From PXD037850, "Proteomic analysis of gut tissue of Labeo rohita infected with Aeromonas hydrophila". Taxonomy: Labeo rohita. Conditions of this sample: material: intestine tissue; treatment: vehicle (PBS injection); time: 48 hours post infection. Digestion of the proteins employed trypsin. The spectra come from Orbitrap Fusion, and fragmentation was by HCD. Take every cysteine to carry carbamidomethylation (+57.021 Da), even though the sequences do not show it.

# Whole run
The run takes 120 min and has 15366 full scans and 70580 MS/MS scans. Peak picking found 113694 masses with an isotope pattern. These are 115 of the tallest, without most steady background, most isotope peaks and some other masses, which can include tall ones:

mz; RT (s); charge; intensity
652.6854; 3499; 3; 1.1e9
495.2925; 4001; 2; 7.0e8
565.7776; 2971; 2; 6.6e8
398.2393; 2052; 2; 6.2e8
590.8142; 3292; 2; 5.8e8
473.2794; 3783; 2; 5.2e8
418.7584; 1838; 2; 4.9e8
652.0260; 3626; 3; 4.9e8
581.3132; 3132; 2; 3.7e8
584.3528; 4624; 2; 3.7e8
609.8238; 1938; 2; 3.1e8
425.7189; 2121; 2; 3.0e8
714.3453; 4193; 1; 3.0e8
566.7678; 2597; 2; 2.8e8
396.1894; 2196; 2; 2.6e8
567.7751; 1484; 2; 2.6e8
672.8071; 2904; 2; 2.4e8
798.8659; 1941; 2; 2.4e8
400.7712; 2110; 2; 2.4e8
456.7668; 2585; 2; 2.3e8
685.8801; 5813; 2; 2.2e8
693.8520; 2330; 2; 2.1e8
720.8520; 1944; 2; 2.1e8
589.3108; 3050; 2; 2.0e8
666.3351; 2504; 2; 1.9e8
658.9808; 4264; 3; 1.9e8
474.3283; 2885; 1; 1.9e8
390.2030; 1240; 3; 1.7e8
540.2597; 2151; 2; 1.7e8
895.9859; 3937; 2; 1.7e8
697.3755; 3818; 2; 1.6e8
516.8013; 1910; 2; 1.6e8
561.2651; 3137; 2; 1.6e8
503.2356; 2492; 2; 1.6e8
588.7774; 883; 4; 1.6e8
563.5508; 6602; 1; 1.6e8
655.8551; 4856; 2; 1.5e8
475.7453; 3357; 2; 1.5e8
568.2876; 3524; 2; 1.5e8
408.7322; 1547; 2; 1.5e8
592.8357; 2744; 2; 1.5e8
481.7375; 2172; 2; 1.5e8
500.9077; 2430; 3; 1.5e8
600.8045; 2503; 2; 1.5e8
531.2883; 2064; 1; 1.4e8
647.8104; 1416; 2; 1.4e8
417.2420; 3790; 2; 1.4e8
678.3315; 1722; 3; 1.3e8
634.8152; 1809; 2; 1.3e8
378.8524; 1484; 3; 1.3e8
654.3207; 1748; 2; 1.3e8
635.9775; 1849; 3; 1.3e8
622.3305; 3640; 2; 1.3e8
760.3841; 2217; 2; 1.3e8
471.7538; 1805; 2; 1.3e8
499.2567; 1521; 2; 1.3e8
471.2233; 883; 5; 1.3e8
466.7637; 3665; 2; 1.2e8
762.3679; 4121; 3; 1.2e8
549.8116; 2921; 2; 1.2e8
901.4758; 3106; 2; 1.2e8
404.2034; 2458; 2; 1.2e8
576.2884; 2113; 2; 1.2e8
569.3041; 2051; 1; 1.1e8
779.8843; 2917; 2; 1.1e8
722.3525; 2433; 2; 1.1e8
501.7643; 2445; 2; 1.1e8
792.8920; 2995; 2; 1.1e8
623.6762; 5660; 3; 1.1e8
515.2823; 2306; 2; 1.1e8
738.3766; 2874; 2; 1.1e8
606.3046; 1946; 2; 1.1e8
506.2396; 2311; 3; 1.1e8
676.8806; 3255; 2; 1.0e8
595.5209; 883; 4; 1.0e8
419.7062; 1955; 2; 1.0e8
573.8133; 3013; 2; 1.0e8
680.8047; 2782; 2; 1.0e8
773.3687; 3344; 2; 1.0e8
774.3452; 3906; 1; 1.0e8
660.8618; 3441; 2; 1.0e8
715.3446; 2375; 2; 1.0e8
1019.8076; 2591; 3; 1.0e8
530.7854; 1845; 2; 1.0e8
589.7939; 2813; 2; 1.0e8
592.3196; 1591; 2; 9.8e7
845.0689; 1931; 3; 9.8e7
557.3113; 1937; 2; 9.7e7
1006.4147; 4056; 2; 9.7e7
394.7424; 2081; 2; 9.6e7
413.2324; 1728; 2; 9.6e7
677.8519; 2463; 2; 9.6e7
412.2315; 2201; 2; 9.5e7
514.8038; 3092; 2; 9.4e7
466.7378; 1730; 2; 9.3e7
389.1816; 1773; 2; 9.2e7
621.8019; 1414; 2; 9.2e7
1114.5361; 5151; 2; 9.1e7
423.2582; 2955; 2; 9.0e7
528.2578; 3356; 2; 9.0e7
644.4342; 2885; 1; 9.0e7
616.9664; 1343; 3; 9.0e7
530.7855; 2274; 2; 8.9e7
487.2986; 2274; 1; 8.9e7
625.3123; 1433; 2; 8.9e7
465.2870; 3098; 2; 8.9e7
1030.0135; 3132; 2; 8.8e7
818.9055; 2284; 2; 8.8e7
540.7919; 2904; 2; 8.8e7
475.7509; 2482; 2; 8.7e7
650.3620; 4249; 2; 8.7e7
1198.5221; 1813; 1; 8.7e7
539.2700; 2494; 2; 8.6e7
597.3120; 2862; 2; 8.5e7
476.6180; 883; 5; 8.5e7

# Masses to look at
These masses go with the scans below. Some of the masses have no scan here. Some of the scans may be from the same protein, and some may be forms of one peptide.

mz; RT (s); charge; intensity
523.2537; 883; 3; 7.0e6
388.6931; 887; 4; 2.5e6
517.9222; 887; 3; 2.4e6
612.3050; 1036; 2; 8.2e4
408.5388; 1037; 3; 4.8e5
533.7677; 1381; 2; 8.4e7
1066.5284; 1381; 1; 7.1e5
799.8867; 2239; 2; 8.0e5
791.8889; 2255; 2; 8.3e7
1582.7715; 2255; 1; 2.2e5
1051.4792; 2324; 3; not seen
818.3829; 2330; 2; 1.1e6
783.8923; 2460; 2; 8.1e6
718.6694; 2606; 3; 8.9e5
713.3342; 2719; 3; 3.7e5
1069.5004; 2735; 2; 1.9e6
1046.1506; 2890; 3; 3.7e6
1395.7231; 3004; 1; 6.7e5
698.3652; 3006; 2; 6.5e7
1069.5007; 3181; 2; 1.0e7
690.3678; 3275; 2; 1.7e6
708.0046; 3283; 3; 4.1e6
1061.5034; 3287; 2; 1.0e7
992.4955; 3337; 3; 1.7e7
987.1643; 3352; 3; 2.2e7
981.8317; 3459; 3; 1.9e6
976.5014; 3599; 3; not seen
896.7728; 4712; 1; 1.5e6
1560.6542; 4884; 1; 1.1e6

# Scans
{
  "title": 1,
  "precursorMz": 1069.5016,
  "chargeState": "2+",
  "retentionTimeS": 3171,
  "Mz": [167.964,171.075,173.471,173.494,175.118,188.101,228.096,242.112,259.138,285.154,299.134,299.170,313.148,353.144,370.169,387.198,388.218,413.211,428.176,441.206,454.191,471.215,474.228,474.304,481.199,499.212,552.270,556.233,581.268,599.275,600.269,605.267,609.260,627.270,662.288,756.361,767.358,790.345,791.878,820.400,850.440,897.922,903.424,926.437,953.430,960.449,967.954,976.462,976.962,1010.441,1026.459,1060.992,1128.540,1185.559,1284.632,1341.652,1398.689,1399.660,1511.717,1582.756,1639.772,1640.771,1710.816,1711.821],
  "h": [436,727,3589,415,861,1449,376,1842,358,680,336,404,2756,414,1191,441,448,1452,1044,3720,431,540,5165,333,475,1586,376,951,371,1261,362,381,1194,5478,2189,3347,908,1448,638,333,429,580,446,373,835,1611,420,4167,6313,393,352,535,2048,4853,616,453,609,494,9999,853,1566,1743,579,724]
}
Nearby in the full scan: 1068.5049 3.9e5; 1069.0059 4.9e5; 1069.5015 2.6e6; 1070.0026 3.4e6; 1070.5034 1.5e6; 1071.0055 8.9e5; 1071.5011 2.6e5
Annotation: 171.075 internal P(+15.99)G, 175.118 y1, 228.096 internal P(+15.99)GG, 242.112 internal P(+15.99)GA, 299.134 internal GAP(+15.99)G, 299.170 internal GLQ, 313.148 internal P(+15.99)GAA, 370.169 internal P(+15.99)GAAG, 428.176 b5, 441.206 internal P(+15.99)GAAGA, 471.215 a6, 474.228 y4, 481.199 b6-H2O, 499.212 b6, 556.233 b7, 599.275 a8, 605.267 y5, 609.260 b8-H2O, 627.270 b8, 662.288 y6, 756.361 y16++, 790.345 y7, 791.878 y17++, 820.400 y18++, 903.424 y8, 953.430 b12, 960.449 y9, 967.954 y22-NH3++, 976.462 y22++, 976.962 y22++ isotope, 1010.441 b13, 1060.992 prec-NH3++, 1128.540 y11, 1185.559 y12, 1284.632 y13, 1341.652 y14, 1511.717 y16, 1582.756 y17, 1639.772 y18, 1640.771 y18 isotope, 1710.816 y19, 1711.821 y19 isotope
Best candidate: GEP(+15.99)GAAGAP(+15.99)GGVGPAGLQGMP(+15.99)GER [leaning]
Source protein: Collagen alpha-1(I) chain (H4Q32_017025, A0ABQ8M7K3), if the peptide is right

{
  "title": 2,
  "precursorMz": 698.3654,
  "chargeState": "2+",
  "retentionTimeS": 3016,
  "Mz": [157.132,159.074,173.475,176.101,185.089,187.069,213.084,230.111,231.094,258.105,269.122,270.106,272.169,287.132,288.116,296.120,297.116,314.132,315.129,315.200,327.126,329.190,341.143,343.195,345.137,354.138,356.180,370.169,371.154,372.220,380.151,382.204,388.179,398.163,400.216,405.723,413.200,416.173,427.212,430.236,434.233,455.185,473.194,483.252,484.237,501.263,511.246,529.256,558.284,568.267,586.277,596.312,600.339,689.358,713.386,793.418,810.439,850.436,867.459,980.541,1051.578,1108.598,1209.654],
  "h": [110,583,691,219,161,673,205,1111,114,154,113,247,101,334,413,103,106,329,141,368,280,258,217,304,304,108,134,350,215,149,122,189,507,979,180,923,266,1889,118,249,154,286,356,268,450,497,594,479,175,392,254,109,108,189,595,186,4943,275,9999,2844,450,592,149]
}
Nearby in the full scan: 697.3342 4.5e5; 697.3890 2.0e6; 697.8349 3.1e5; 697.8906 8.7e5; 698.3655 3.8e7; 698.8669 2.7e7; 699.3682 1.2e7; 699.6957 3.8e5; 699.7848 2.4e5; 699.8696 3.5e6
Annotation: 159.074 a2, 187.069 b2, 213.084 internal ET-H2O, 230.111 internal TGA, 231.094 internal ET, 270.106 b3-H2O, 272.169 y2, 288.116 b3, 327.126 b4-H2O, 329.190 y3, 343.195 internal TGAI, 345.137 b4, 388.179 a5, 398.163 b5-H2O, 405.723 y8++, 416.173 b5, 430.236 y4, 434.233 y9++, 501.263 a6, 511.246 b6-H2O, 529.256 b6, 558.284 a7, 568.267 b7-H2O, 586.277 b7, 600.339 y6, 689.358 prec-H2O++, 713.386 y7, 793.418 y8-NH3, 810.439 y8, 850.436 y9-NH3, 867.459 y9, 980.541 y10, 1051.578 y11, 1108.598 y12, 1209.654 y13
Best candidate: GETGAIGPP(+15.99)GLTGPR [fairly confident]
Source protein: Collagen alpha-1(I) chain (H4Q32_017025, A0ABQ8M7K3)

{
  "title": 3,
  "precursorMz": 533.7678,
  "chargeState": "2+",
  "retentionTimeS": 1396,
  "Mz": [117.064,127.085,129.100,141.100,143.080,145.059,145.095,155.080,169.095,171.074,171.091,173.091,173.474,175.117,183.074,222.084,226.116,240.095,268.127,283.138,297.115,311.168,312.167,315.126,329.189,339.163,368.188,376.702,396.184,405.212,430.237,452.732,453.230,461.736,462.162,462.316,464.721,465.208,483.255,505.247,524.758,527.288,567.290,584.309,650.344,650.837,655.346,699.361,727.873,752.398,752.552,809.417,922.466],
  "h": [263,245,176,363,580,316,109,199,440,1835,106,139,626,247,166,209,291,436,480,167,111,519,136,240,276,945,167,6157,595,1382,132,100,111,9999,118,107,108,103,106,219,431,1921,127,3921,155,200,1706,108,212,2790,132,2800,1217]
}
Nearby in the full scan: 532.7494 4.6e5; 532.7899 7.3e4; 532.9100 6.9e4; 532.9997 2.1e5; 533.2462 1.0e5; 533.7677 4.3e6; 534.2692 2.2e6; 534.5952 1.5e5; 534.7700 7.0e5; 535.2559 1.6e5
Annotation: 117.064 a2, 127.085 internal GP-CO, 141.100 internal PA-CO, 143.080 internal P(+15.99)G-CO, 145.059 b2, 155.080 internal GP, 169.095 internal PA, 171.074 internal P(+15.99)G, 175.117 y1, 226.116 internal GPA, 240.095 b3-H2O, 268.127 internal P(+15.99)GP, 283.138 internal GPAG, 297.115 b4-H2O, 312.167 y3-NH3, 315.126 b4, 329.189 y3, 339.163 internal P(+15.99)GPA, 368.188 y8-NH3++, 376.702 y8++, 396.184 internal P(+15.99)GPAG, 405.212 y9++, 430.237 y4, 452.732 y10-H2O++, 453.230 y10-H2O++ isotope, 461.736 y10++, 465.208 b6-H2O, 505.247 y11++, 524.758 prec-H2O++, 527.288 y5, 584.309 y6, 655.346 y7, 752.398 y8, 809.417 y9, 922.466 y10
Best candidate: GSP(+15.99)GPAGPTGPR [fairly confident]
Source protein: Collagen alpha-1(I) chain (H4Q32_017025, A0ABQ8M7K3)

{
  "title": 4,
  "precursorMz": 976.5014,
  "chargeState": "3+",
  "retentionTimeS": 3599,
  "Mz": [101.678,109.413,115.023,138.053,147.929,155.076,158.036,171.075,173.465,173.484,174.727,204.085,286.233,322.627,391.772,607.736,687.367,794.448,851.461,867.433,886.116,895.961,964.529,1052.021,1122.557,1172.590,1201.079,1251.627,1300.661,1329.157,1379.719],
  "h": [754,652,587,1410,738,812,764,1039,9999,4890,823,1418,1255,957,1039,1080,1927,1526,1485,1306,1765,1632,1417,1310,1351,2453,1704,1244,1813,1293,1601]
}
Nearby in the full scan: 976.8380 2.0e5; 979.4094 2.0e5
Annotation: 794.448 y8, 851.461 y9, 895.961 y19++, 1172.590 y26++, 1251.627 y28++, 1379.719 y15
Best candidate: GLTGPTGPSGPSGAPGEKGETGAIGPPGLTGPR [tentative]
Source protein: Collagen alpha-1(I) chain (H4Q32_017025, A0ABQ8M7K3), if the peptide is right

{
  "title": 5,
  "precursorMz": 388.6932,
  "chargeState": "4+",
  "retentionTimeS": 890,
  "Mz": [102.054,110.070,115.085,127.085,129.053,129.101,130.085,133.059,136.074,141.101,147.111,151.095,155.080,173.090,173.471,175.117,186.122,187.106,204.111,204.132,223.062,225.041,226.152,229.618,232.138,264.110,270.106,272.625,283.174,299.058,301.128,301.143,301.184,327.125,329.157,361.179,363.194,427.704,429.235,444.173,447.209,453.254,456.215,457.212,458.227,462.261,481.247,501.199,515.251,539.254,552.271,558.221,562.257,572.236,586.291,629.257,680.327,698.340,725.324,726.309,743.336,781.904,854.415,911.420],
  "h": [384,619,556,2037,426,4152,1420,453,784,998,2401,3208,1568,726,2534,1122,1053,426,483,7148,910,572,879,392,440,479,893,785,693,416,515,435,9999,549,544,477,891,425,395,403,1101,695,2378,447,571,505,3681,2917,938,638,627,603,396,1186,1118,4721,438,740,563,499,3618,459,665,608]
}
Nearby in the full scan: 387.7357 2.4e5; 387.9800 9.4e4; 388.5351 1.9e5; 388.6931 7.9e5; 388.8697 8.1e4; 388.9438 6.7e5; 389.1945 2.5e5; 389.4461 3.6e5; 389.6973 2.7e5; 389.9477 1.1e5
Annotation: 127.085 internal GP-CO, 129.101 y1-H2O, 130.085 y1-NH3, 147.111 y1, 151.095 y3++, 155.080 internal GP, 186.122 y2-H2O, 187.106 y2-NH3, 204.132 y2, 226.152 internal PK, 270.106 internal GPD, 283.174 y3-H2O, 301.184 y3, 327.125 internal GPDG, 329.157 b3, 427.704 b9++, 447.209 b10-H2O++, 456.215 b10++, 501.199 b5, 552.271 internal PKGPDG, 562.257 b12++, 572.236 b6, 629.257 b7, 680.327 y8-H2O, 698.340 y8, 726.309 b8, 911.420 b10
Best candidate: GDRGDAGPKGPDGAPGK [confident]
Source protein: Collagen alpha-1(I) chain (H4Q32_017025, A0ABQ8M7K3)

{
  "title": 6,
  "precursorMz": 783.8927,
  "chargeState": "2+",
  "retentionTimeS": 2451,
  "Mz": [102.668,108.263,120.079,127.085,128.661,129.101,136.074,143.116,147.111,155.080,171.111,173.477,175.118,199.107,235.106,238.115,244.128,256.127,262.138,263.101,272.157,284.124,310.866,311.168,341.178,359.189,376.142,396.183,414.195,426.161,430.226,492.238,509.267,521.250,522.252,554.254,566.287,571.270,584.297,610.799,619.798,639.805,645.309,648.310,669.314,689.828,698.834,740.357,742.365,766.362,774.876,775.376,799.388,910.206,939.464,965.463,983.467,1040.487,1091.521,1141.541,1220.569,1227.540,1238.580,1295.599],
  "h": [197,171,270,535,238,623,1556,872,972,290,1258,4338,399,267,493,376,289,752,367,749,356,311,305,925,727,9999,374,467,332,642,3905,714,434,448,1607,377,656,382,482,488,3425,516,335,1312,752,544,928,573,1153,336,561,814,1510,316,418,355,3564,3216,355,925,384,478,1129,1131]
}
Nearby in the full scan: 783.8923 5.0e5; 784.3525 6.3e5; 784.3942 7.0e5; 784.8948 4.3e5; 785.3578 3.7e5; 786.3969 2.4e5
Annotation: 127.085 internal GP-CO, 129.101 y1-H2O, 143.116 a2, 147.111 y1, 155.080 internal GP, 171.111 b2, 199.107 internal PT, 238.115 internal TGP-H2O, 256.127 internal TGP, 272.157 b3, 311.168 b4-H2O, 430.226 y4, 492.238 y11++, 509.267 b6-H2O, 566.287 b7-H2O, 571.270 y13++, 584.297 b7, 610.799 y14-H2O++, 619.798 y14++, 639.805 y15-NH3++, 645.309 y7, 648.310 y15++, 689.828 y16-H2O++, 698.834 y16++, 742.365 y8, 774.876 prec-H2O++, 775.376 prec-NH3++, 799.388 y9, 965.463 y11-H2O, 983.467 y11, 1040.487 y12, 1141.541 y13, 1220.569 y14-H2O, 1238.580 y14, 1295.599 y15
Best candidate: GLTGPTGPSGPSGAPGEK [confident]
Source protein: Collagen alpha-1(I) chain (H4Q32_017025, A0ABQ8M7K3)

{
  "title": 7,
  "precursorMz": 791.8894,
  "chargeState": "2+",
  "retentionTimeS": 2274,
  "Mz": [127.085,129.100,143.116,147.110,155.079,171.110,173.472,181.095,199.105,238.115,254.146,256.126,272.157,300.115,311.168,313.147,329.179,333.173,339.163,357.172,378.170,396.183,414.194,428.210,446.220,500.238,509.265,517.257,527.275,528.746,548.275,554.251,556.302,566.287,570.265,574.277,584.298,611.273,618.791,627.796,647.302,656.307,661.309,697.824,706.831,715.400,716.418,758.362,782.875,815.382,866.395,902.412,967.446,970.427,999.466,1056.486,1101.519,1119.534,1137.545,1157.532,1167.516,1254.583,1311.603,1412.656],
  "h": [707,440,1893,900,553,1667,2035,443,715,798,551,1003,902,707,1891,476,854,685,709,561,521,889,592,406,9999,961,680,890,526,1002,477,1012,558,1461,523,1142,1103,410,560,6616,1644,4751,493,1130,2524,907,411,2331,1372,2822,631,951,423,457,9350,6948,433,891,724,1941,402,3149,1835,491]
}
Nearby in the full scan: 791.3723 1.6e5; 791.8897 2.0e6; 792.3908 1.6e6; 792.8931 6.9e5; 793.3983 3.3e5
Against scan 6, this peptide measures about 15.99 Da heavier. Shared peaks include that scan's b2, b3, b7 and y1. Shifted by that mass: that scan's y4 to 446.220, y7 to 661.309, y8 to 758.362, y9 to 815.382, y11 to 999.466.
Annotation: 127.085 internal GP-CO, 129.100 y1-H2O, 143.116 a2, 147.110 y1, 155.079 internal GP, 171.110 b2, 181.095 internal PT-H2O, 199.105 internal PT, 238.115 internal TGP-H2O, 254.146 b3-H2O, 256.126 internal TGP, 272.157 b3, 300.115 internal P(+15.99)GE, 311.168 b4-H2O, 313.147 internal GPTG, 329.179 b4, 333.173 y3, 339.163 internal PSGP, 357.172 internal TGPT, 428.210 y4-H2O, 446.220 y4, 500.238 y11++, 509.265 b6-H2O, 517.257 y5, 527.275 b6, 528.746 y12++, 556.302 a7, 566.287 b7-H2O, 570.265 y13-H2O++, 574.277 y6, 584.298 b7, 618.791 y14-H2O++, 627.796 y14++, 647.302 y15-H2O++, 656.307 y15++, 661.309 y7, 697.824 y16-H2O++, 706.831 y16++, 758.362 y8, 782.875 prec-H2O++, 815.382 y9, 902.412 y10, 999.466 y11, 1056.486 y12, 1119.534 b14-H2O, 1137.545 b14, 1157.532 y13, 1254.583 y14, 1311.603 y15, 1412.656 y16
Best candidate: GLTGPTGPSGPSGAP(+15.99)GEK [fairly confident]
Source protein: Collagen alpha-1(I) chain (H4Q32_017025, A0ABQ8M7K3)

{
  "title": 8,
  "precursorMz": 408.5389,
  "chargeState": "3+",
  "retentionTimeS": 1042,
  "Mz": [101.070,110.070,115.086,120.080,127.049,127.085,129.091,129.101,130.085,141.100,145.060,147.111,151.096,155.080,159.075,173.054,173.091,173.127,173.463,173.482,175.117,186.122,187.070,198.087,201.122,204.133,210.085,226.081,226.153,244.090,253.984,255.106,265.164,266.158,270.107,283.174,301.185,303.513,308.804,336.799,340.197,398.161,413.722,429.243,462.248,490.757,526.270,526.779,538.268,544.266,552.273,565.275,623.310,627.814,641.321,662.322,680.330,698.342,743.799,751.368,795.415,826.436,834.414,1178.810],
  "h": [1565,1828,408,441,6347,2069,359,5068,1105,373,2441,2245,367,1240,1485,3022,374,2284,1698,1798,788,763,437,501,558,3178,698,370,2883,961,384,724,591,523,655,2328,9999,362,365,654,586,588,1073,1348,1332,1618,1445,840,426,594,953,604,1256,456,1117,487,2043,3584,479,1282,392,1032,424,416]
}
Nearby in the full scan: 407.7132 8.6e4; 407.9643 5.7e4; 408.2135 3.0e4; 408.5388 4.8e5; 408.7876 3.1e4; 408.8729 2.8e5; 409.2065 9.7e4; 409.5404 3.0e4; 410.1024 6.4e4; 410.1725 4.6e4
Against scan 5, the neutral mass is about 328.15 Da lighter. The peaks in common include scan 5's y1, y2, y3, y3++ and y8. Shifted by that mass: that scan's b5 to 173.054 (b2 here), b6 to 244.090 (b3 here), b8 to 398.161 (b5 here).
Annotation: 127.085 internal GP-CO, 129.101 y1-H2O, 130.085 y1-NH3, 145.060 a2, 147.111 y1, 151.096 y3++, 155.080 internal GP, 159.075 internal DA-CO, 173.054 b2, 186.122 y2-H2O, 187.070 internal DA, 204.133 y2, 226.081 b3-H2O, 226.153 internal PK, 244.090 b3, 270.107 internal GPD, 283.174 y3-H2O, 301.185 y3, 340.197 internal GPKG, 398.161 b5, 413.722 y9++, 429.243 y5, 462.248 y10++, 490.757 y11++, 526.270 y12++, 544.266 y6, 552.273 internal PKGPDG, 623.310 y7-H2O, 641.321 y7, 662.322 b8-H2O, 680.330 b8, 698.342 y8, 826.436 y9
Best candidate: GDAGPKGPDGAPGK [confident]
Source protein: Collagen alpha-1(I) chain (H4Q32_017025, A0ABQ8M7K3)

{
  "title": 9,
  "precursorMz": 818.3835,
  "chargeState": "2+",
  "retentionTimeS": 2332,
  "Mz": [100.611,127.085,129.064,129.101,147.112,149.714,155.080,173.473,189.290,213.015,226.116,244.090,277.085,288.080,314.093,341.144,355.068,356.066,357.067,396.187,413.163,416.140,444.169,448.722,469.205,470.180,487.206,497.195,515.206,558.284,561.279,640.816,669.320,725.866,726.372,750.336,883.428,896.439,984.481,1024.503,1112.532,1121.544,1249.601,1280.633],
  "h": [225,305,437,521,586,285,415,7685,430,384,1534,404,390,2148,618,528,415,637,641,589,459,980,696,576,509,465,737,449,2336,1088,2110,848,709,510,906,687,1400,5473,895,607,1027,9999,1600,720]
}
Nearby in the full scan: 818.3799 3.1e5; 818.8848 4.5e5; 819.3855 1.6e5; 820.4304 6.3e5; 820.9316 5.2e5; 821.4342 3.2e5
Annotation: 127.085 internal PG-CO, 129.064 internal GA, 129.101 y1-H2O, 147.112 y1, 155.080 internal PG, 226.116 internal GAP, 288.080 b3, 396.187 internal PGAP(+15.99)G, 444.169 b5, 448.722 y10++, 497.195 b6-H2O, 515.206 b6, 558.284 y6, 561.279 y13++, 726.372 y8, 896.439 y10, 1024.503 y12, 1121.544 y13, 1249.601 y15
Best candidate: DGDVGAPGAP(+15.99)GPAGPAGEK [leaning]
Source protein: Collagen alpha-1(I) chain (H4Q32_017025, A0ABQ8M7K3), if the peptide is right

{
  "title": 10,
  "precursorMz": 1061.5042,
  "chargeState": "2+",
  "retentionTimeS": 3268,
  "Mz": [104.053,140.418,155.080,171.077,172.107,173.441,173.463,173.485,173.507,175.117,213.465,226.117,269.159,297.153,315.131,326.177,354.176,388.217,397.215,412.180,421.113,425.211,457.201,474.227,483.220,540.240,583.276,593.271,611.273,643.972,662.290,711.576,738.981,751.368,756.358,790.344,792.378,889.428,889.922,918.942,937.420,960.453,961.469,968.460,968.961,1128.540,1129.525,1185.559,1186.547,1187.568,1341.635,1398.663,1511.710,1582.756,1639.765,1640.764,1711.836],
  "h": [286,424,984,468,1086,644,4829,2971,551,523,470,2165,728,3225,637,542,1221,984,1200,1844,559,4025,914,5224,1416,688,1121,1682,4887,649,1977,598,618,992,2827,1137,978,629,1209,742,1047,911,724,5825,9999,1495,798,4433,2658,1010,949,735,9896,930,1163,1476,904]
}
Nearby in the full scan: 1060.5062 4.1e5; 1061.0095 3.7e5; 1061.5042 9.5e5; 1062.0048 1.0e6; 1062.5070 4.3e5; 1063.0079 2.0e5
Annotation: 104.053 imm. M, 155.080 internal PG, 175.117 y1, 226.117 internal PGA, 297.153 internal PGAA, 354.176 internal PGAAG, 412.180 b5, 425.211 internal PGAAGA, 457.201 y4-NH3, 474.227 y4, 483.220 b6, 540.240 b7, 583.276 a8, 593.271 b8-H2O, 611.273 b8, 662.290 y6, 756.358 y16++, 790.344 y7, 937.420 b12, 960.453 y9, 968.460 y22++, 968.961 y22++ isotope, 1128.540 y11, 1185.559 y12, 1341.635 y14, 1398.663 y15, 1511.710 y16, 1582.756 y17, 1639.765 y18, 1640.764 y18 isotope
Best candidate: GEPGAAGAP(+15.99)GGVGPAGLQGMP(+15.99)GER [leaning]
Source protein: Collagen alpha-1(I) chain (H4Q32_017025, A0ABQ8M7K3), if the peptide is right

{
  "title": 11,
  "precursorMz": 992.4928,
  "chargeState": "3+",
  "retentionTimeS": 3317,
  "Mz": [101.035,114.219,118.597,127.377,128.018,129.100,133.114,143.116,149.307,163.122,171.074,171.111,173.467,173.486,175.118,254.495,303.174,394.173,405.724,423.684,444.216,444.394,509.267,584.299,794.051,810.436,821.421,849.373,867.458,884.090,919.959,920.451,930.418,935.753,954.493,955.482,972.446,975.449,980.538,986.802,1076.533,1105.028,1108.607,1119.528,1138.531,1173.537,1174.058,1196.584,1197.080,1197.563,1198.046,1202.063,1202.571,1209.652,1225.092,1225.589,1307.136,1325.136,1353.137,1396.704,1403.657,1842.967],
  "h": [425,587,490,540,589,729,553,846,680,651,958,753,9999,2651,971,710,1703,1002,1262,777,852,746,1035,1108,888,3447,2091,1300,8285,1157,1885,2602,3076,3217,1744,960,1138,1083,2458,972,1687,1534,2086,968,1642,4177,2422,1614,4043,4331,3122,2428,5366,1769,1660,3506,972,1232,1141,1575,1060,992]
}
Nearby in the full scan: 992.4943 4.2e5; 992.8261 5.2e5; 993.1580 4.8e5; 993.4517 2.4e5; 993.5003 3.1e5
Annotation: 143.116 a2, 171.111 b2, 175.118 y1, 405.724 y8++, 509.267 b6-H2O, 584.299 b7, 810.436 y8, 867.458 y9, 920.451 b11-H2O, 980.538 y10, 986.802 prec-NH3+++, 1108.607 y12, 1196.584 y26++, 1197.080 y26++ isotope, 1209.652 y13, 1225.092 y27++, 1225.589 y27++ isotope
Best candidate: GLTGPTGP(+15.99)SGPSGAP(+15.99)GEKGETGAIGPP(+15.99)GLTGPR [doubtful] or GLTGPTGPSGP(+15.99)SGAP(+15.99)GEKGETGAIGPP(+15.99)GLTGPR [doubtful]
Source protein: Collagen alpha-1(I) chain (H4Q32_017025, A0ABQ8M7K3), if the peptide is right

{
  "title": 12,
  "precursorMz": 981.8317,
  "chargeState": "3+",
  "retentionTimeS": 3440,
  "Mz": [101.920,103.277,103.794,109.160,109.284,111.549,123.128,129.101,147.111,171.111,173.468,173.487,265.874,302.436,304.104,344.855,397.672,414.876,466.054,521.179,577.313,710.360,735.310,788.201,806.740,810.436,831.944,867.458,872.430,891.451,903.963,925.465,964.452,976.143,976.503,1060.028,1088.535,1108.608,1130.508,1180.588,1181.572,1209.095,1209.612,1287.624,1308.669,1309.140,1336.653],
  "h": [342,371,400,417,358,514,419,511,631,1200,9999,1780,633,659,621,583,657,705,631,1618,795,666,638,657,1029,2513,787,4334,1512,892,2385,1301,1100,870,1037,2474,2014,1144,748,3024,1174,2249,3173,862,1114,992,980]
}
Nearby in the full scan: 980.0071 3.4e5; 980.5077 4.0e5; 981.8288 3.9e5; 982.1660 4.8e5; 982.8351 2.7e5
Annotation: 171.111 b2, 810.436 y8, 867.458 y9, 903.963 y19++, 976.143 prec-NH3+++, 1060.028 y23++, 1088.535 y24++, 1108.608 y12, 1180.588 y26++, 1209.095 y27++, 1336.653 b31++
Best candidate: GLTGPTGPSGPSGAPGEKGETGAIGPP(+15.99)GLTGPR [doubtful]
Source protein: Collagen alpha-1(I) chain (H4Q32_017025, A0ABQ8M7K3), if the peptide is right

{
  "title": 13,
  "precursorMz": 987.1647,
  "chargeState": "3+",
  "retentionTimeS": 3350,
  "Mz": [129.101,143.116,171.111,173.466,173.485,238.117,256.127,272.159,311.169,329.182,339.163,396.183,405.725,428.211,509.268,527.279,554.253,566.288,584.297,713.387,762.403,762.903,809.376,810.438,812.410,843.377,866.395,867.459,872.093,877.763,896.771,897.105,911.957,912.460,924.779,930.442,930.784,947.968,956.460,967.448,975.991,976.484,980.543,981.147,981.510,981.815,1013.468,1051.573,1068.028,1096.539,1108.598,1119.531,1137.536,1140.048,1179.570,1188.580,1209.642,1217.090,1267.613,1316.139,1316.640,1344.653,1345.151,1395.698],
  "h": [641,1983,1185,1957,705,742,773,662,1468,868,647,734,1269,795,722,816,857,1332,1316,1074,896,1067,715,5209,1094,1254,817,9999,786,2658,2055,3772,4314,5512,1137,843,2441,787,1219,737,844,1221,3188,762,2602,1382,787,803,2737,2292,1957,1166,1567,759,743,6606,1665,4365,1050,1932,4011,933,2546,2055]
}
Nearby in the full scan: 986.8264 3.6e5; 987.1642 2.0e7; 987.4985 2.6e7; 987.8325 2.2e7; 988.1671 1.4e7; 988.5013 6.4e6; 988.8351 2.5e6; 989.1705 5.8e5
Compared with scan 7, the neutral mass is about 1376.71 Da heavier. The peaks in common include that scan's b2, b3, b4, b6, b7 and b14. Moved by the same mass, divided by the ion's charge: that scan's y11++ to 1188.580 (y26++ here), y12++ to 1217.090 (y27++ here).
Annotation: 143.116 a2, 171.111 b2, 238.117 internal TGP-H2O, 256.127 internal TGP, 272.159 b3, 311.169 b4-H2O, 329.182 b4, 339.163 internal PSGP, 405.725 y8++, 428.211 internal P(+15.99)GEK, 509.268 b6-H2O, 527.279 b6, 566.288 b7-H2O, 584.297 b7, 713.387 y7, 762.403 y16++, 762.903 y16++ isotope, 810.438 y8, 867.459 y9, 896.771 y30+++, 897.105 y30+++ isotope, 911.957 y19++, 912.460 y19++ isotope, 975.991 y21++, 980.543 y10, 981.147 prec-H2O+++, 1051.573 y11, 1068.028 y23++, 1096.539 y24++, 1108.598 y12, 1119.531 b14-H2O, 1137.536 b14, 1140.048 y25++, 1179.570 y26-H2O++, 1188.580 y26++, 1209.642 y13, 1217.090 y27++, 1267.613 y28++, 1316.139 b30++, 1316.640 b30++ isotope, 1344.653 b31++, 1345.151 b31++ isotope, 1395.698 y15
Best candidate: GLTGPTGPSGPSGAP(+15.99)GEKGETGAIGPP(+15.99)GLTGPR [leaning]
Source protein: Collagen alpha-1(I) chain (H4Q32_017025, A0ABQ8M7K3), if the peptide is right

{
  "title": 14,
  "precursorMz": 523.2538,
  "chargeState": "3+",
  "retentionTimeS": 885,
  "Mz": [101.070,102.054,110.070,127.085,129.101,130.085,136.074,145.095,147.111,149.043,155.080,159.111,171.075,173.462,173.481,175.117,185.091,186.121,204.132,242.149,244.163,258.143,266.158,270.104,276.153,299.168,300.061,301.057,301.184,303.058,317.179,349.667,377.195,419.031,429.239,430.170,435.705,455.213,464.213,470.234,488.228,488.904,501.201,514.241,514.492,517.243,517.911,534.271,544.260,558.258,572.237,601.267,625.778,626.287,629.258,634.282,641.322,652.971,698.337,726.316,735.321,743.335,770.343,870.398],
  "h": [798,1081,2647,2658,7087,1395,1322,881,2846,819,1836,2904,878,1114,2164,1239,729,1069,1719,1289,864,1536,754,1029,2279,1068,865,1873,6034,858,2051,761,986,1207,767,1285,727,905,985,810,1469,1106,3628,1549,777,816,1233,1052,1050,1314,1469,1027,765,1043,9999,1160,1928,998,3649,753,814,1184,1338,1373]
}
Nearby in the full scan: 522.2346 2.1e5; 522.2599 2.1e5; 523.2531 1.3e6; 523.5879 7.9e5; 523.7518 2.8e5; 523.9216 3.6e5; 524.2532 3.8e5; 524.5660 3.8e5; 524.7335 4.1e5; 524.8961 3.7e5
Relative to scan 5, this peptide measures about 16.00 Da heavier. The peaks in common include that scan's b5, b6, b7, y1, y2, y3 and y8. Moved by the same mass, divided by the ion's charge: that scan's b9++ to 435.705, b10++ to 464.213.
Annotation: 129.101 y1-H2O, 130.085 y1-NH3, 147.111 y1, 186.121 y2-H2O, 204.132 y2, 270.104 internal GPD, 299.168 internal GP(+15.99)K, 301.184 y3, 429.239 y5, 435.705 b9++, 455.213 b10-H2O++, 464.213 b10++, 501.201 b5, 517.243 prec-H2O+++, 534.271 y12++, 572.237 b6, 601.267 a7, 629.258 b7, 634.282 b14++, 641.322 y7, 698.337 y8, 870.398 b9
Best candidate: GDRGDAGP(+15.99)KGPDGAPGK [leaning]
Source protein: Collagen alpha-1(I) chain (H4Q32_017025, A0ABQ8M7K3), if the peptide is right

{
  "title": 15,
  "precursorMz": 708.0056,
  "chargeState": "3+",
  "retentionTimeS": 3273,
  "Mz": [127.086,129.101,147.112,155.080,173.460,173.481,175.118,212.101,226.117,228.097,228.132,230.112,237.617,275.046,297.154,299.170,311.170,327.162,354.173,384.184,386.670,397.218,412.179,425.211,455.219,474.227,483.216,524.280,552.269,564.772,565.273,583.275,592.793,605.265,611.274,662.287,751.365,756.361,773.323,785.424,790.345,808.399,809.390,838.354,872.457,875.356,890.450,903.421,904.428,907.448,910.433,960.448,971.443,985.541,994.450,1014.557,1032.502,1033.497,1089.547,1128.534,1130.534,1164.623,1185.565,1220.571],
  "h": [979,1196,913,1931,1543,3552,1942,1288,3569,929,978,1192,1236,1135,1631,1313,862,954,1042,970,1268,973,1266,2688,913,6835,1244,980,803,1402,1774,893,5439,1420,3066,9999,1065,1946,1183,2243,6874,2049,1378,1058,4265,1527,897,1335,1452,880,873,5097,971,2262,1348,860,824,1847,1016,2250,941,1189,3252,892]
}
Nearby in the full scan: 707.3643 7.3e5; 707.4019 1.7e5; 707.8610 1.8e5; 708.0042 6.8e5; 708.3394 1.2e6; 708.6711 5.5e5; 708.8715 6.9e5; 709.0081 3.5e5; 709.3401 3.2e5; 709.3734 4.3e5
Annotation: 127.086 internal PG-CO, 155.080 internal PG, 175.118 y1, 226.117 internal PGA, 228.097 internal P(+15.99)GG, 237.617 y4++, 297.154 internal PGAA, 299.170 internal GLQ, 311.170 internal GVGP, 327.162 internal P(+15.99)GGV, 354.173 internal PGAAG, 384.184 a5, 386.670 y7-H2O++, 412.179 b5, 425.211 internal PGAAGA, 455.219 a6, 474.227 y4, 483.216 b6, 524.280 internal PAGLQG, 564.772 y11++, 565.273 y11++ isotope, 583.275 a8, 605.265 y5, 611.274 b8, 662.287 y6, 756.361 y16++, 773.323 y7-NH3, 790.345 y7, 838.354 b11, 903.421 y8, 904.428 y8 isotope, 960.448 y9, 994.450 b13, 1128.534 y11, 1185.565 y12
Best candidate: GEPGAAGAP(+15.99)GGVGPAGLQGMP(+15.99)GER [leaning]
Source protein: Collagen alpha-1(I) chain (H4Q32_017025, A0ABQ8M7K3), if the peptide is right

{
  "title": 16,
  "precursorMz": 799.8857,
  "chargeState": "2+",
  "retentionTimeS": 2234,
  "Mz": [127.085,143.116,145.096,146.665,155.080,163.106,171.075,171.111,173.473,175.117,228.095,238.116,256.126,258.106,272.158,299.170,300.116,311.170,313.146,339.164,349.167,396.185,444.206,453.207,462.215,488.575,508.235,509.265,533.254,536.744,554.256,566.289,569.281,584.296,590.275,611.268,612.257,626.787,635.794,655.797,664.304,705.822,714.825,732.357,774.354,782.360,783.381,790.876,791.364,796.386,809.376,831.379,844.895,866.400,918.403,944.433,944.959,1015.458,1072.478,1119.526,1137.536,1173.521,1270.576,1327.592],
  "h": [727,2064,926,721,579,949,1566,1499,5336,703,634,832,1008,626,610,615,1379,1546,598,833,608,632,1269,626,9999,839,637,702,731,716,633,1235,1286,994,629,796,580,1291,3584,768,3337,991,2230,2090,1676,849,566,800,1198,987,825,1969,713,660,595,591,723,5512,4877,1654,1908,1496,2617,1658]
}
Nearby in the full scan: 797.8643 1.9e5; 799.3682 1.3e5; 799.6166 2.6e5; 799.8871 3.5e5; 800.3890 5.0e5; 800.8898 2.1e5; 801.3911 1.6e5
Annotation: no assignments
Best candidate: no peptide assigned

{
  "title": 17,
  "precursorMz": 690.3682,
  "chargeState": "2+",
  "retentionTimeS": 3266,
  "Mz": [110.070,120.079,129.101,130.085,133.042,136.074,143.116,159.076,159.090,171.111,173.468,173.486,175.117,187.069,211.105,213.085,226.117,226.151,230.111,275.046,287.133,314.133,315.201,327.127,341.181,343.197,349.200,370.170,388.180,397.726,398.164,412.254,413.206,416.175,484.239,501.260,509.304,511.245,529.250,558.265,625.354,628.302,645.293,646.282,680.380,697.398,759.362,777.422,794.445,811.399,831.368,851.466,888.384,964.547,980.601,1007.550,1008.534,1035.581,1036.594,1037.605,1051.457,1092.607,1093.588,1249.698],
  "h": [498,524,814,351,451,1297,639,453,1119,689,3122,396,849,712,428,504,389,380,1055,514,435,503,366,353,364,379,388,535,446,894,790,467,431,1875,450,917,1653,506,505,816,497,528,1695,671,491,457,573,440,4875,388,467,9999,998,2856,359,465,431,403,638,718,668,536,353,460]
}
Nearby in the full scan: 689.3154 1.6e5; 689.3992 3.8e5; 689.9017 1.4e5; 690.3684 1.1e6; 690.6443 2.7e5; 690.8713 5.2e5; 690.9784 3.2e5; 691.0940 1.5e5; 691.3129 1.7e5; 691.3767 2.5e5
Against scan 2, this peptide measures about 15.99 Da lighter. Recurring here: that scan's b2 and b5. Moved by the same mass, divided by the ion's charge: scan 2's y7 to 697.398, y8 to 794.445, y8++ to 397.726, y9 to 851.466, y10 to 964.547.
Annotation: 143.116 internal IG-CO, 159.076 a2, 171.111 internal IG, 175.117 y1, 187.069 b2, 230.111 internal TGA, 327.127 b4-H2O, 343.197 internal TGAI, 349.200 y7++, 388.180 a5, 397.726 y8++, 398.164 b5-H2O, 413.206 y4-NH3, 416.175 b5, 511.245 b6-H2O, 697.398 y7, 777.422 y8-NH3, 794.445 y8, 851.466 y9, 964.547 y10, 1035.581 y11, 1092.607 y12
Best candidate: GETGAIGPPGLTGPR [confident]
Source protein: Collagen alpha-1(I) chain (H4Q32_017025, A0ABQ8M7K3)

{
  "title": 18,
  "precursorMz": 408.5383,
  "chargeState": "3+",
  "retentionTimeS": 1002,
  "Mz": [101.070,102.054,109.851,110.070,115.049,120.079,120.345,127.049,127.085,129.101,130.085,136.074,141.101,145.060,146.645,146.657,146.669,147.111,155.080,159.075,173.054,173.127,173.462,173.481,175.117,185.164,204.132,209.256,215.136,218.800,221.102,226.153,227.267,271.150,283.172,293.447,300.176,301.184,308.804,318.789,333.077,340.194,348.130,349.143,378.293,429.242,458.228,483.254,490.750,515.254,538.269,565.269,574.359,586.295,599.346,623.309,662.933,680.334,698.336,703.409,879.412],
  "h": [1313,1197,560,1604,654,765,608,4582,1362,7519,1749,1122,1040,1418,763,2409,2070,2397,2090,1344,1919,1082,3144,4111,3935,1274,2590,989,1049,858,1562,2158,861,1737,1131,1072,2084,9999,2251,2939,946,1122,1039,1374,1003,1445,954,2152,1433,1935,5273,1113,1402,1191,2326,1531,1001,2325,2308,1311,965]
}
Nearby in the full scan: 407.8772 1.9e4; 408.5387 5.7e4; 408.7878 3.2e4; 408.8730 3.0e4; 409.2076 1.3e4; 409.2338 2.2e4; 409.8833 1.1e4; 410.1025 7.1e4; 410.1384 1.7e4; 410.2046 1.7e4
The same precursor as scan 8. The peaks in common include scan 8's b2, b8, y1, y2, y3, y5 and y8.
Annotation: 129.101 y1-H2O, 130.085 y1-NH3, 145.060 a2, 147.111 y1, 173.054 b2, 204.132 y2, 283.172 y3-H2O, 301.184 y3, 340.194 internal GPKG, 429.242 y5, 565.269 b7-H2O, 623.309 y7-H2O, 680.334 b8, 698.336 y8
Best candidate: GDAGPKGPDGAPGK [confident]
Source protein: Collagen alpha-1(I) chain (H4Q32_017025, A0ABQ8M7K3)

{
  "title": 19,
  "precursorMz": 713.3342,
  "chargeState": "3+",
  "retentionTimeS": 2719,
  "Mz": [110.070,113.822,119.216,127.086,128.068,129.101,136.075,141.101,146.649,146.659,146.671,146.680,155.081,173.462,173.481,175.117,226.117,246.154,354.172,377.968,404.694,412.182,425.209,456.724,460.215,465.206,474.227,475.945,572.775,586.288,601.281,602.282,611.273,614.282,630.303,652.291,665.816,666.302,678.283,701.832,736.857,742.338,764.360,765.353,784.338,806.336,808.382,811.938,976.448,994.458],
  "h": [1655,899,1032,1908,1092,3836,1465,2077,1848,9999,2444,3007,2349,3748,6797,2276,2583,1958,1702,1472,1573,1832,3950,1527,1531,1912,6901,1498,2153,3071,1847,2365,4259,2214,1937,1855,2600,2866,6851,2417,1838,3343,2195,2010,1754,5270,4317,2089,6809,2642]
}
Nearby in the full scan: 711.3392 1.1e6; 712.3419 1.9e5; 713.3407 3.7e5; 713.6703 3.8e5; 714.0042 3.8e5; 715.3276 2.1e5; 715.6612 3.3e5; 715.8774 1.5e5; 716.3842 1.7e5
Annotation: 175.117 y1, 226.117 internal PGA, 354.172 internal PGAAG, 412.182 b5, 425.209 internal PGAAGA, 460.215 y8++, 465.206 b6-H2O, 474.227 y4, 572.775 y11++, 601.281 y12++, 611.273 b8, 614.282 y6-CH4SO, 678.283 y6, 742.338 y7-CH4SO, 764.360 y16++, 806.336 y7, 976.448 y9, 994.458 b13
Best candidate: GEPGAAGAP(+15.99)GGVGPAGLQGM(+15.99)P(+15.99)GER [doubtful]
Source protein: Collagen alpha-1(I) chain (H4Q32_017025, A0ABQ8M7K3), if the peptide is right

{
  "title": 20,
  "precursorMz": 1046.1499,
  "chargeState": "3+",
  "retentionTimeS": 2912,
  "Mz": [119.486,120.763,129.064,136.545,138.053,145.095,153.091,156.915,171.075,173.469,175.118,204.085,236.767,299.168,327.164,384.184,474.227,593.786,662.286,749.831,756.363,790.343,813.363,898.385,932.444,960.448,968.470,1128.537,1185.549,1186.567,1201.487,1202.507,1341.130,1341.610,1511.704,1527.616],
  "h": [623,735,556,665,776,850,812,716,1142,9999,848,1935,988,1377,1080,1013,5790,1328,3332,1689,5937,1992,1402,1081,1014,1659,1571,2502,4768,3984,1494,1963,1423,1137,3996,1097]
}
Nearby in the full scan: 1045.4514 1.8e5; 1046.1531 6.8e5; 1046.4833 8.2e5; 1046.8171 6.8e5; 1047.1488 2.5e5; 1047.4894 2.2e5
Annotation: 129.064 b2, 171.075 internal P(+15.99)G, 175.118 y1, 299.168 internal GLQ, 327.164 internal P(+15.99)GGV, 384.184 internal P(+15.99)GGVG, 474.227 y4, 662.286 y6, 756.363 y16++, 790.343 y7, 813.363 b20++, 898.385 b22++, 960.448 y9, 1128.537 y11, 1185.549 y12, 1511.704 y16
Best candidate: GAP(+15.99)GSAGNDGAKGEP(+15.99)GAAGAP(+15.99)GGVGPAGLQGMP(+15.99)GER [doubtful]
Source protein: Collagen alpha-1(I) chain (H4Q32_017025, A0ABQ8M7K3), if the peptide is right

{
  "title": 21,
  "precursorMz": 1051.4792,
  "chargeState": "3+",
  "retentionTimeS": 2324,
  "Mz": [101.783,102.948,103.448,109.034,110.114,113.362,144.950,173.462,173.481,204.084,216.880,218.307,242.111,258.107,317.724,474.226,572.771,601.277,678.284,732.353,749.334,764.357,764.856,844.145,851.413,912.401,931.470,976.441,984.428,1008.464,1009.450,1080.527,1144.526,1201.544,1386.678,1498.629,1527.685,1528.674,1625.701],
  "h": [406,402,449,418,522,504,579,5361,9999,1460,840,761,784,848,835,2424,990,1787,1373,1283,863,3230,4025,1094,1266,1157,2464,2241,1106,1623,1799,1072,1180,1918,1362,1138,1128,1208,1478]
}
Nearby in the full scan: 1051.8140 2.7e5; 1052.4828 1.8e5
Annotation: 242.111 b3, 258.107 internal P(+15.99)GS, 474.226 y4, 572.771 y11++, 601.277 y12++, 678.284 y6, 749.334 b18++, 764.357 y16++, 764.856 y16++ isotope, 976.441 y9, 1080.527 y11-CH4SO, 1144.526 y11, 1201.544 y12, 1527.685 y16, 1625.701 b20
Best candidate: GAP(+15.99)GSAGNDGAKGEP(+15.99)GAAGAP(+15.99)GGVGPAGLQGM(+15.99)P(+15.99)GER [doubtful]
Source protein: Collagen alpha-1(I) chain (H4Q32_017025, A0ABQ8M7K3), if the peptide is right

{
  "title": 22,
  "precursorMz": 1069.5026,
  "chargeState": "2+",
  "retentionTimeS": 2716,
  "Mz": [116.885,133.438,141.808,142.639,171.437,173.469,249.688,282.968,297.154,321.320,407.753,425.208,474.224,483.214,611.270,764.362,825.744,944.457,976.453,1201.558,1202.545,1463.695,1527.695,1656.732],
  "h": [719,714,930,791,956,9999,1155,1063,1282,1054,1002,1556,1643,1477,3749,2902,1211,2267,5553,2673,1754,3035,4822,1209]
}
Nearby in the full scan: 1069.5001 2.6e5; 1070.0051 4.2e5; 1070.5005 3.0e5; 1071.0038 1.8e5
Annotation: 297.154 internal PGAA, 425.208 internal PGAAGA, 474.224 y4, 483.214 b6, 611.270 b8, 764.362 y16++, 976.453 y22++, 1201.558 y12, 1527.695 y16
Best candidate: GEPGAAGAP(+15.99)GGVGP(+15.99)AGLQGMP(+15.99)GER [doubtful] or GEPGAAGAP(+15.99)GGVGPAGLQGM(+15.99)P(+15.99)GER [doubtful]
Source protein: Collagen alpha-1(I) chain (H4Q32_017025, A0ABQ8M7K3), if the peptide is right

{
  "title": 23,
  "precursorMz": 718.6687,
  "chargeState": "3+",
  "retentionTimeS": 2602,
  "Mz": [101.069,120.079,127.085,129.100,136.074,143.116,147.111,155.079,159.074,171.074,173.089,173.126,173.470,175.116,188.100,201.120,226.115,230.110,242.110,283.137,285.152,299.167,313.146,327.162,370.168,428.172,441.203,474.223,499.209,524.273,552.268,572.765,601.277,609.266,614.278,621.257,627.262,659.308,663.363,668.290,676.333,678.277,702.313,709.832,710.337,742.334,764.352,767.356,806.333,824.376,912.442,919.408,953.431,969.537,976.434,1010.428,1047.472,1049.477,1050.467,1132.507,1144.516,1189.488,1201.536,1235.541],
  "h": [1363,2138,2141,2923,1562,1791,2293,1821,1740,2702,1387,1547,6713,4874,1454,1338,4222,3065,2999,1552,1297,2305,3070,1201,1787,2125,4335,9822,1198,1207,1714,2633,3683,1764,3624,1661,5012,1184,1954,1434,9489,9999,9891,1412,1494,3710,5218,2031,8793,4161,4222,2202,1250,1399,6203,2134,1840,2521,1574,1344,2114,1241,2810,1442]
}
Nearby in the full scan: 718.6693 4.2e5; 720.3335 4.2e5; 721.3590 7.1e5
Annotation: 101.069 imm. Q, 159.074 a2, 175.116 y1, 226.115 internal GPA, 242.110 internal P(+15.99)GA, 283.137 internal GPAG, 299.167 internal GLQ, 313.146 internal P(+15.99)GAA, 327.162 internal P(+15.99)GGV, 370.168 internal P(+15.99)GAAG, 428.172 b5, 441.203 internal P(+15.99)GAAGA, 474.223 y4, 499.209 b6, 524.273 internal PAGLQG, 572.765 y11++, 601.277 y12++, 614.278 y6-CH4SO, 621.257 y5, 627.262 b8, 678.277 y6, 742.334 y7-CH4SO, 764.352 y16++, 806.333 y7, 912.442 y9-CH4SO, 919.408 y8, 976.434 y9, 1010.428 b13, 1047.472 y10, 1144.516 y11, 1201.536 y12, 1235.541 b16
Best candidate: GEP(+15.99)GAAGAP(+15.99)GGVGPAGLQGM(+15.99)P(+15.99)GER [leaning]
Source protein: Collagen alpha-1(I) chain (H4Q32_017025, A0ABQ8M7K3), if the peptide is right

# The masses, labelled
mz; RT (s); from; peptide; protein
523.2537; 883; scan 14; GDRGDAGP(+15.99)KGPDGAPGK (uncertain); Collagen alpha-1(I) chain (A0ABQ8M7K3), if the peptide is right
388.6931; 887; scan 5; GDRGDAGPKGPDGAPGK; Collagen alpha-1(I) chain (A0ABQ8M7K3)
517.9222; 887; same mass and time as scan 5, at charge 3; GDRGDAGPKGPDGAPGK; Collagen alpha-1(I) chain (A0ABQ8M7K3)
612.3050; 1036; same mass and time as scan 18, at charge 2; GDAGPKGPDGAPGK; Collagen alpha-1(I) chain (A0ABQ8M7K3)
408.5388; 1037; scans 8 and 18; GDAGPKGPDGAPGK; Collagen alpha-1(I) chain (A0ABQ8M7K3)
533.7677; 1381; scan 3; GSP(+15.99)GPAGPTGPR; Collagen alpha-1(I) chain (A0ABQ8M7K3)
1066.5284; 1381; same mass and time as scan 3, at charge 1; GSP(+15.99)GPAGPTGPR; Collagen alpha-1(I) chain (A0ABQ8M7K3)
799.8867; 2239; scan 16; unknown; -
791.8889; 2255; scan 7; GLTGPTGPSGPSGAP(+15.99)GEK; Collagen alpha-1(I) chain (A0ABQ8M7K3)
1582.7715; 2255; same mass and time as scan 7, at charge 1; GLTGPTGPSGPSGAP(+15.99)GEK; Collagen alpha-1(I) chain (A0ABQ8M7K3)
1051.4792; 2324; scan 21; GAP(+15.99)GSAGNDGAKGEP(+15.99)GAAGAP(+15.99)GGVGPAGLQGM(+15.99)P(+15.99)GER (only a guess); Collagen alpha-1(I) chain (A0ABQ8M7K3), if the peptide is right
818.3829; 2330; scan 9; DGDVGAPGAP(+15.99)GPAGPAGEK (uncertain); Collagen alpha-1(I) chain (A0ABQ8M7K3), if the peptide is right
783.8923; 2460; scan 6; GLTGPTGPSGPSGAPGEK; Collagen alpha-1(I) chain (A0ABQ8M7K3)
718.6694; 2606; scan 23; GEP(+15.99)GAAGAP(+15.99)GGVGPAGLQGM(+15.99)P(+15.99)GER (uncertain); Collagen alpha-1(I) chain (A0ABQ8M7K3), if the peptide is right
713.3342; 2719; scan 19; GEPGAAGAP(+15.99)GGVGPAGLQGM(+15.99)P(+15.99)GER (only a guess); Collagen alpha-1(I) chain (A0ABQ8M7K3), if the peptide is right
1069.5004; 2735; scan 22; GEPGAAGAP(+15.99)GGVGP(+15.99)AGLQGMP(+15.99)GER (only a guess); Collagen alpha-1(I) chain (A0ABQ8M7K3), if the peptide is right
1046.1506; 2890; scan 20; GAP(+15.99)GSAGNDGAKGEP(+15.99)GAAGAP(+15.99)GGVGPAGLQGMP(+15.99)GER (only a guess); Collagen alpha-1(I) chain (A0ABQ8M7K3), if the peptide is right
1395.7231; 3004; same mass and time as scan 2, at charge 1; GETGAIGPP(+15.99)GLTGPR; Collagen alpha-1(I) chain (A0ABQ8M7K3)
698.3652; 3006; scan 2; GETGAIGPP(+15.99)GLTGPR; Collagen alpha-1(I) chain (A0ABQ8M7K3)
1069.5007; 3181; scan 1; GEP(+15.99)GAAGAP(+15.99)GGVGPAGLQGMP(+15.99)GER (uncertain); Collagen alpha-1(I) chain (A0ABQ8M7K3), if the peptide is right
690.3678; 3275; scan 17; GETGAIGPPGLTGPR; Collagen alpha-1(I) chain (A0ABQ8M7K3)
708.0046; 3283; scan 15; GEPGAAGAP(+15.99)GGVGPAGLQGMP(+15.99)GER (uncertain); Collagen alpha-1(I) chain (A0ABQ8M7K3), if the peptide is right
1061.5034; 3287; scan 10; GEPGAAGAP(+15.99)GGVGPAGLQGMP(+15.99)GER (uncertain); Collagen alpha-1(I) chain (A0ABQ8M7K3), if the peptide is right
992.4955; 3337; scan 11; GLTGPTGP(+15.99)SGPSGAP(+15.99)GEKGETGAIGPP(+15.99)GLTGPR (only a guess); Collagen alpha-1(I) chain (A0ABQ8M7K3), if the peptide is right
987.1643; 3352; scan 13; GLTGPTGPSGPSGAP(+15.99)GEKGETGAIGPP(+15.99)GLTGPR (uncertain); Collagen alpha-1(I) chain (A0ABQ8M7K3), if the peptide is right
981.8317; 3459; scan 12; GLTGPTGPSGPSGAPGEKGETGAIGPP(+15.99)GLTGPR (only a guess); Collagen alpha-1(I) chain (A0ABQ8M7K3), if the peptide is right
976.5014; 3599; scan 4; GLTGPTGPSGPSGAPGEKGETGAIGPPGLTGPR (uncertain); Collagen alpha-1(I) chain (A0ABQ8M7K3), if the peptide is right
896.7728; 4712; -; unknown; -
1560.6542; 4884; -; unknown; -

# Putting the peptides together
- Scans 2, 3, 5, 6, 7, 8, 17 and 18: 5 peptides of Collagen alpha-1(I) chain (H4Q32_017025, A0ABQ8M7K3). These scans cover residues 667-678, 724-740 and 745-777 of its 1468 residues. Scans 1, 4, 9, 10, 11, 12, 13, 14, 15, 19, 20, 21, 22 and 23 may belong here too.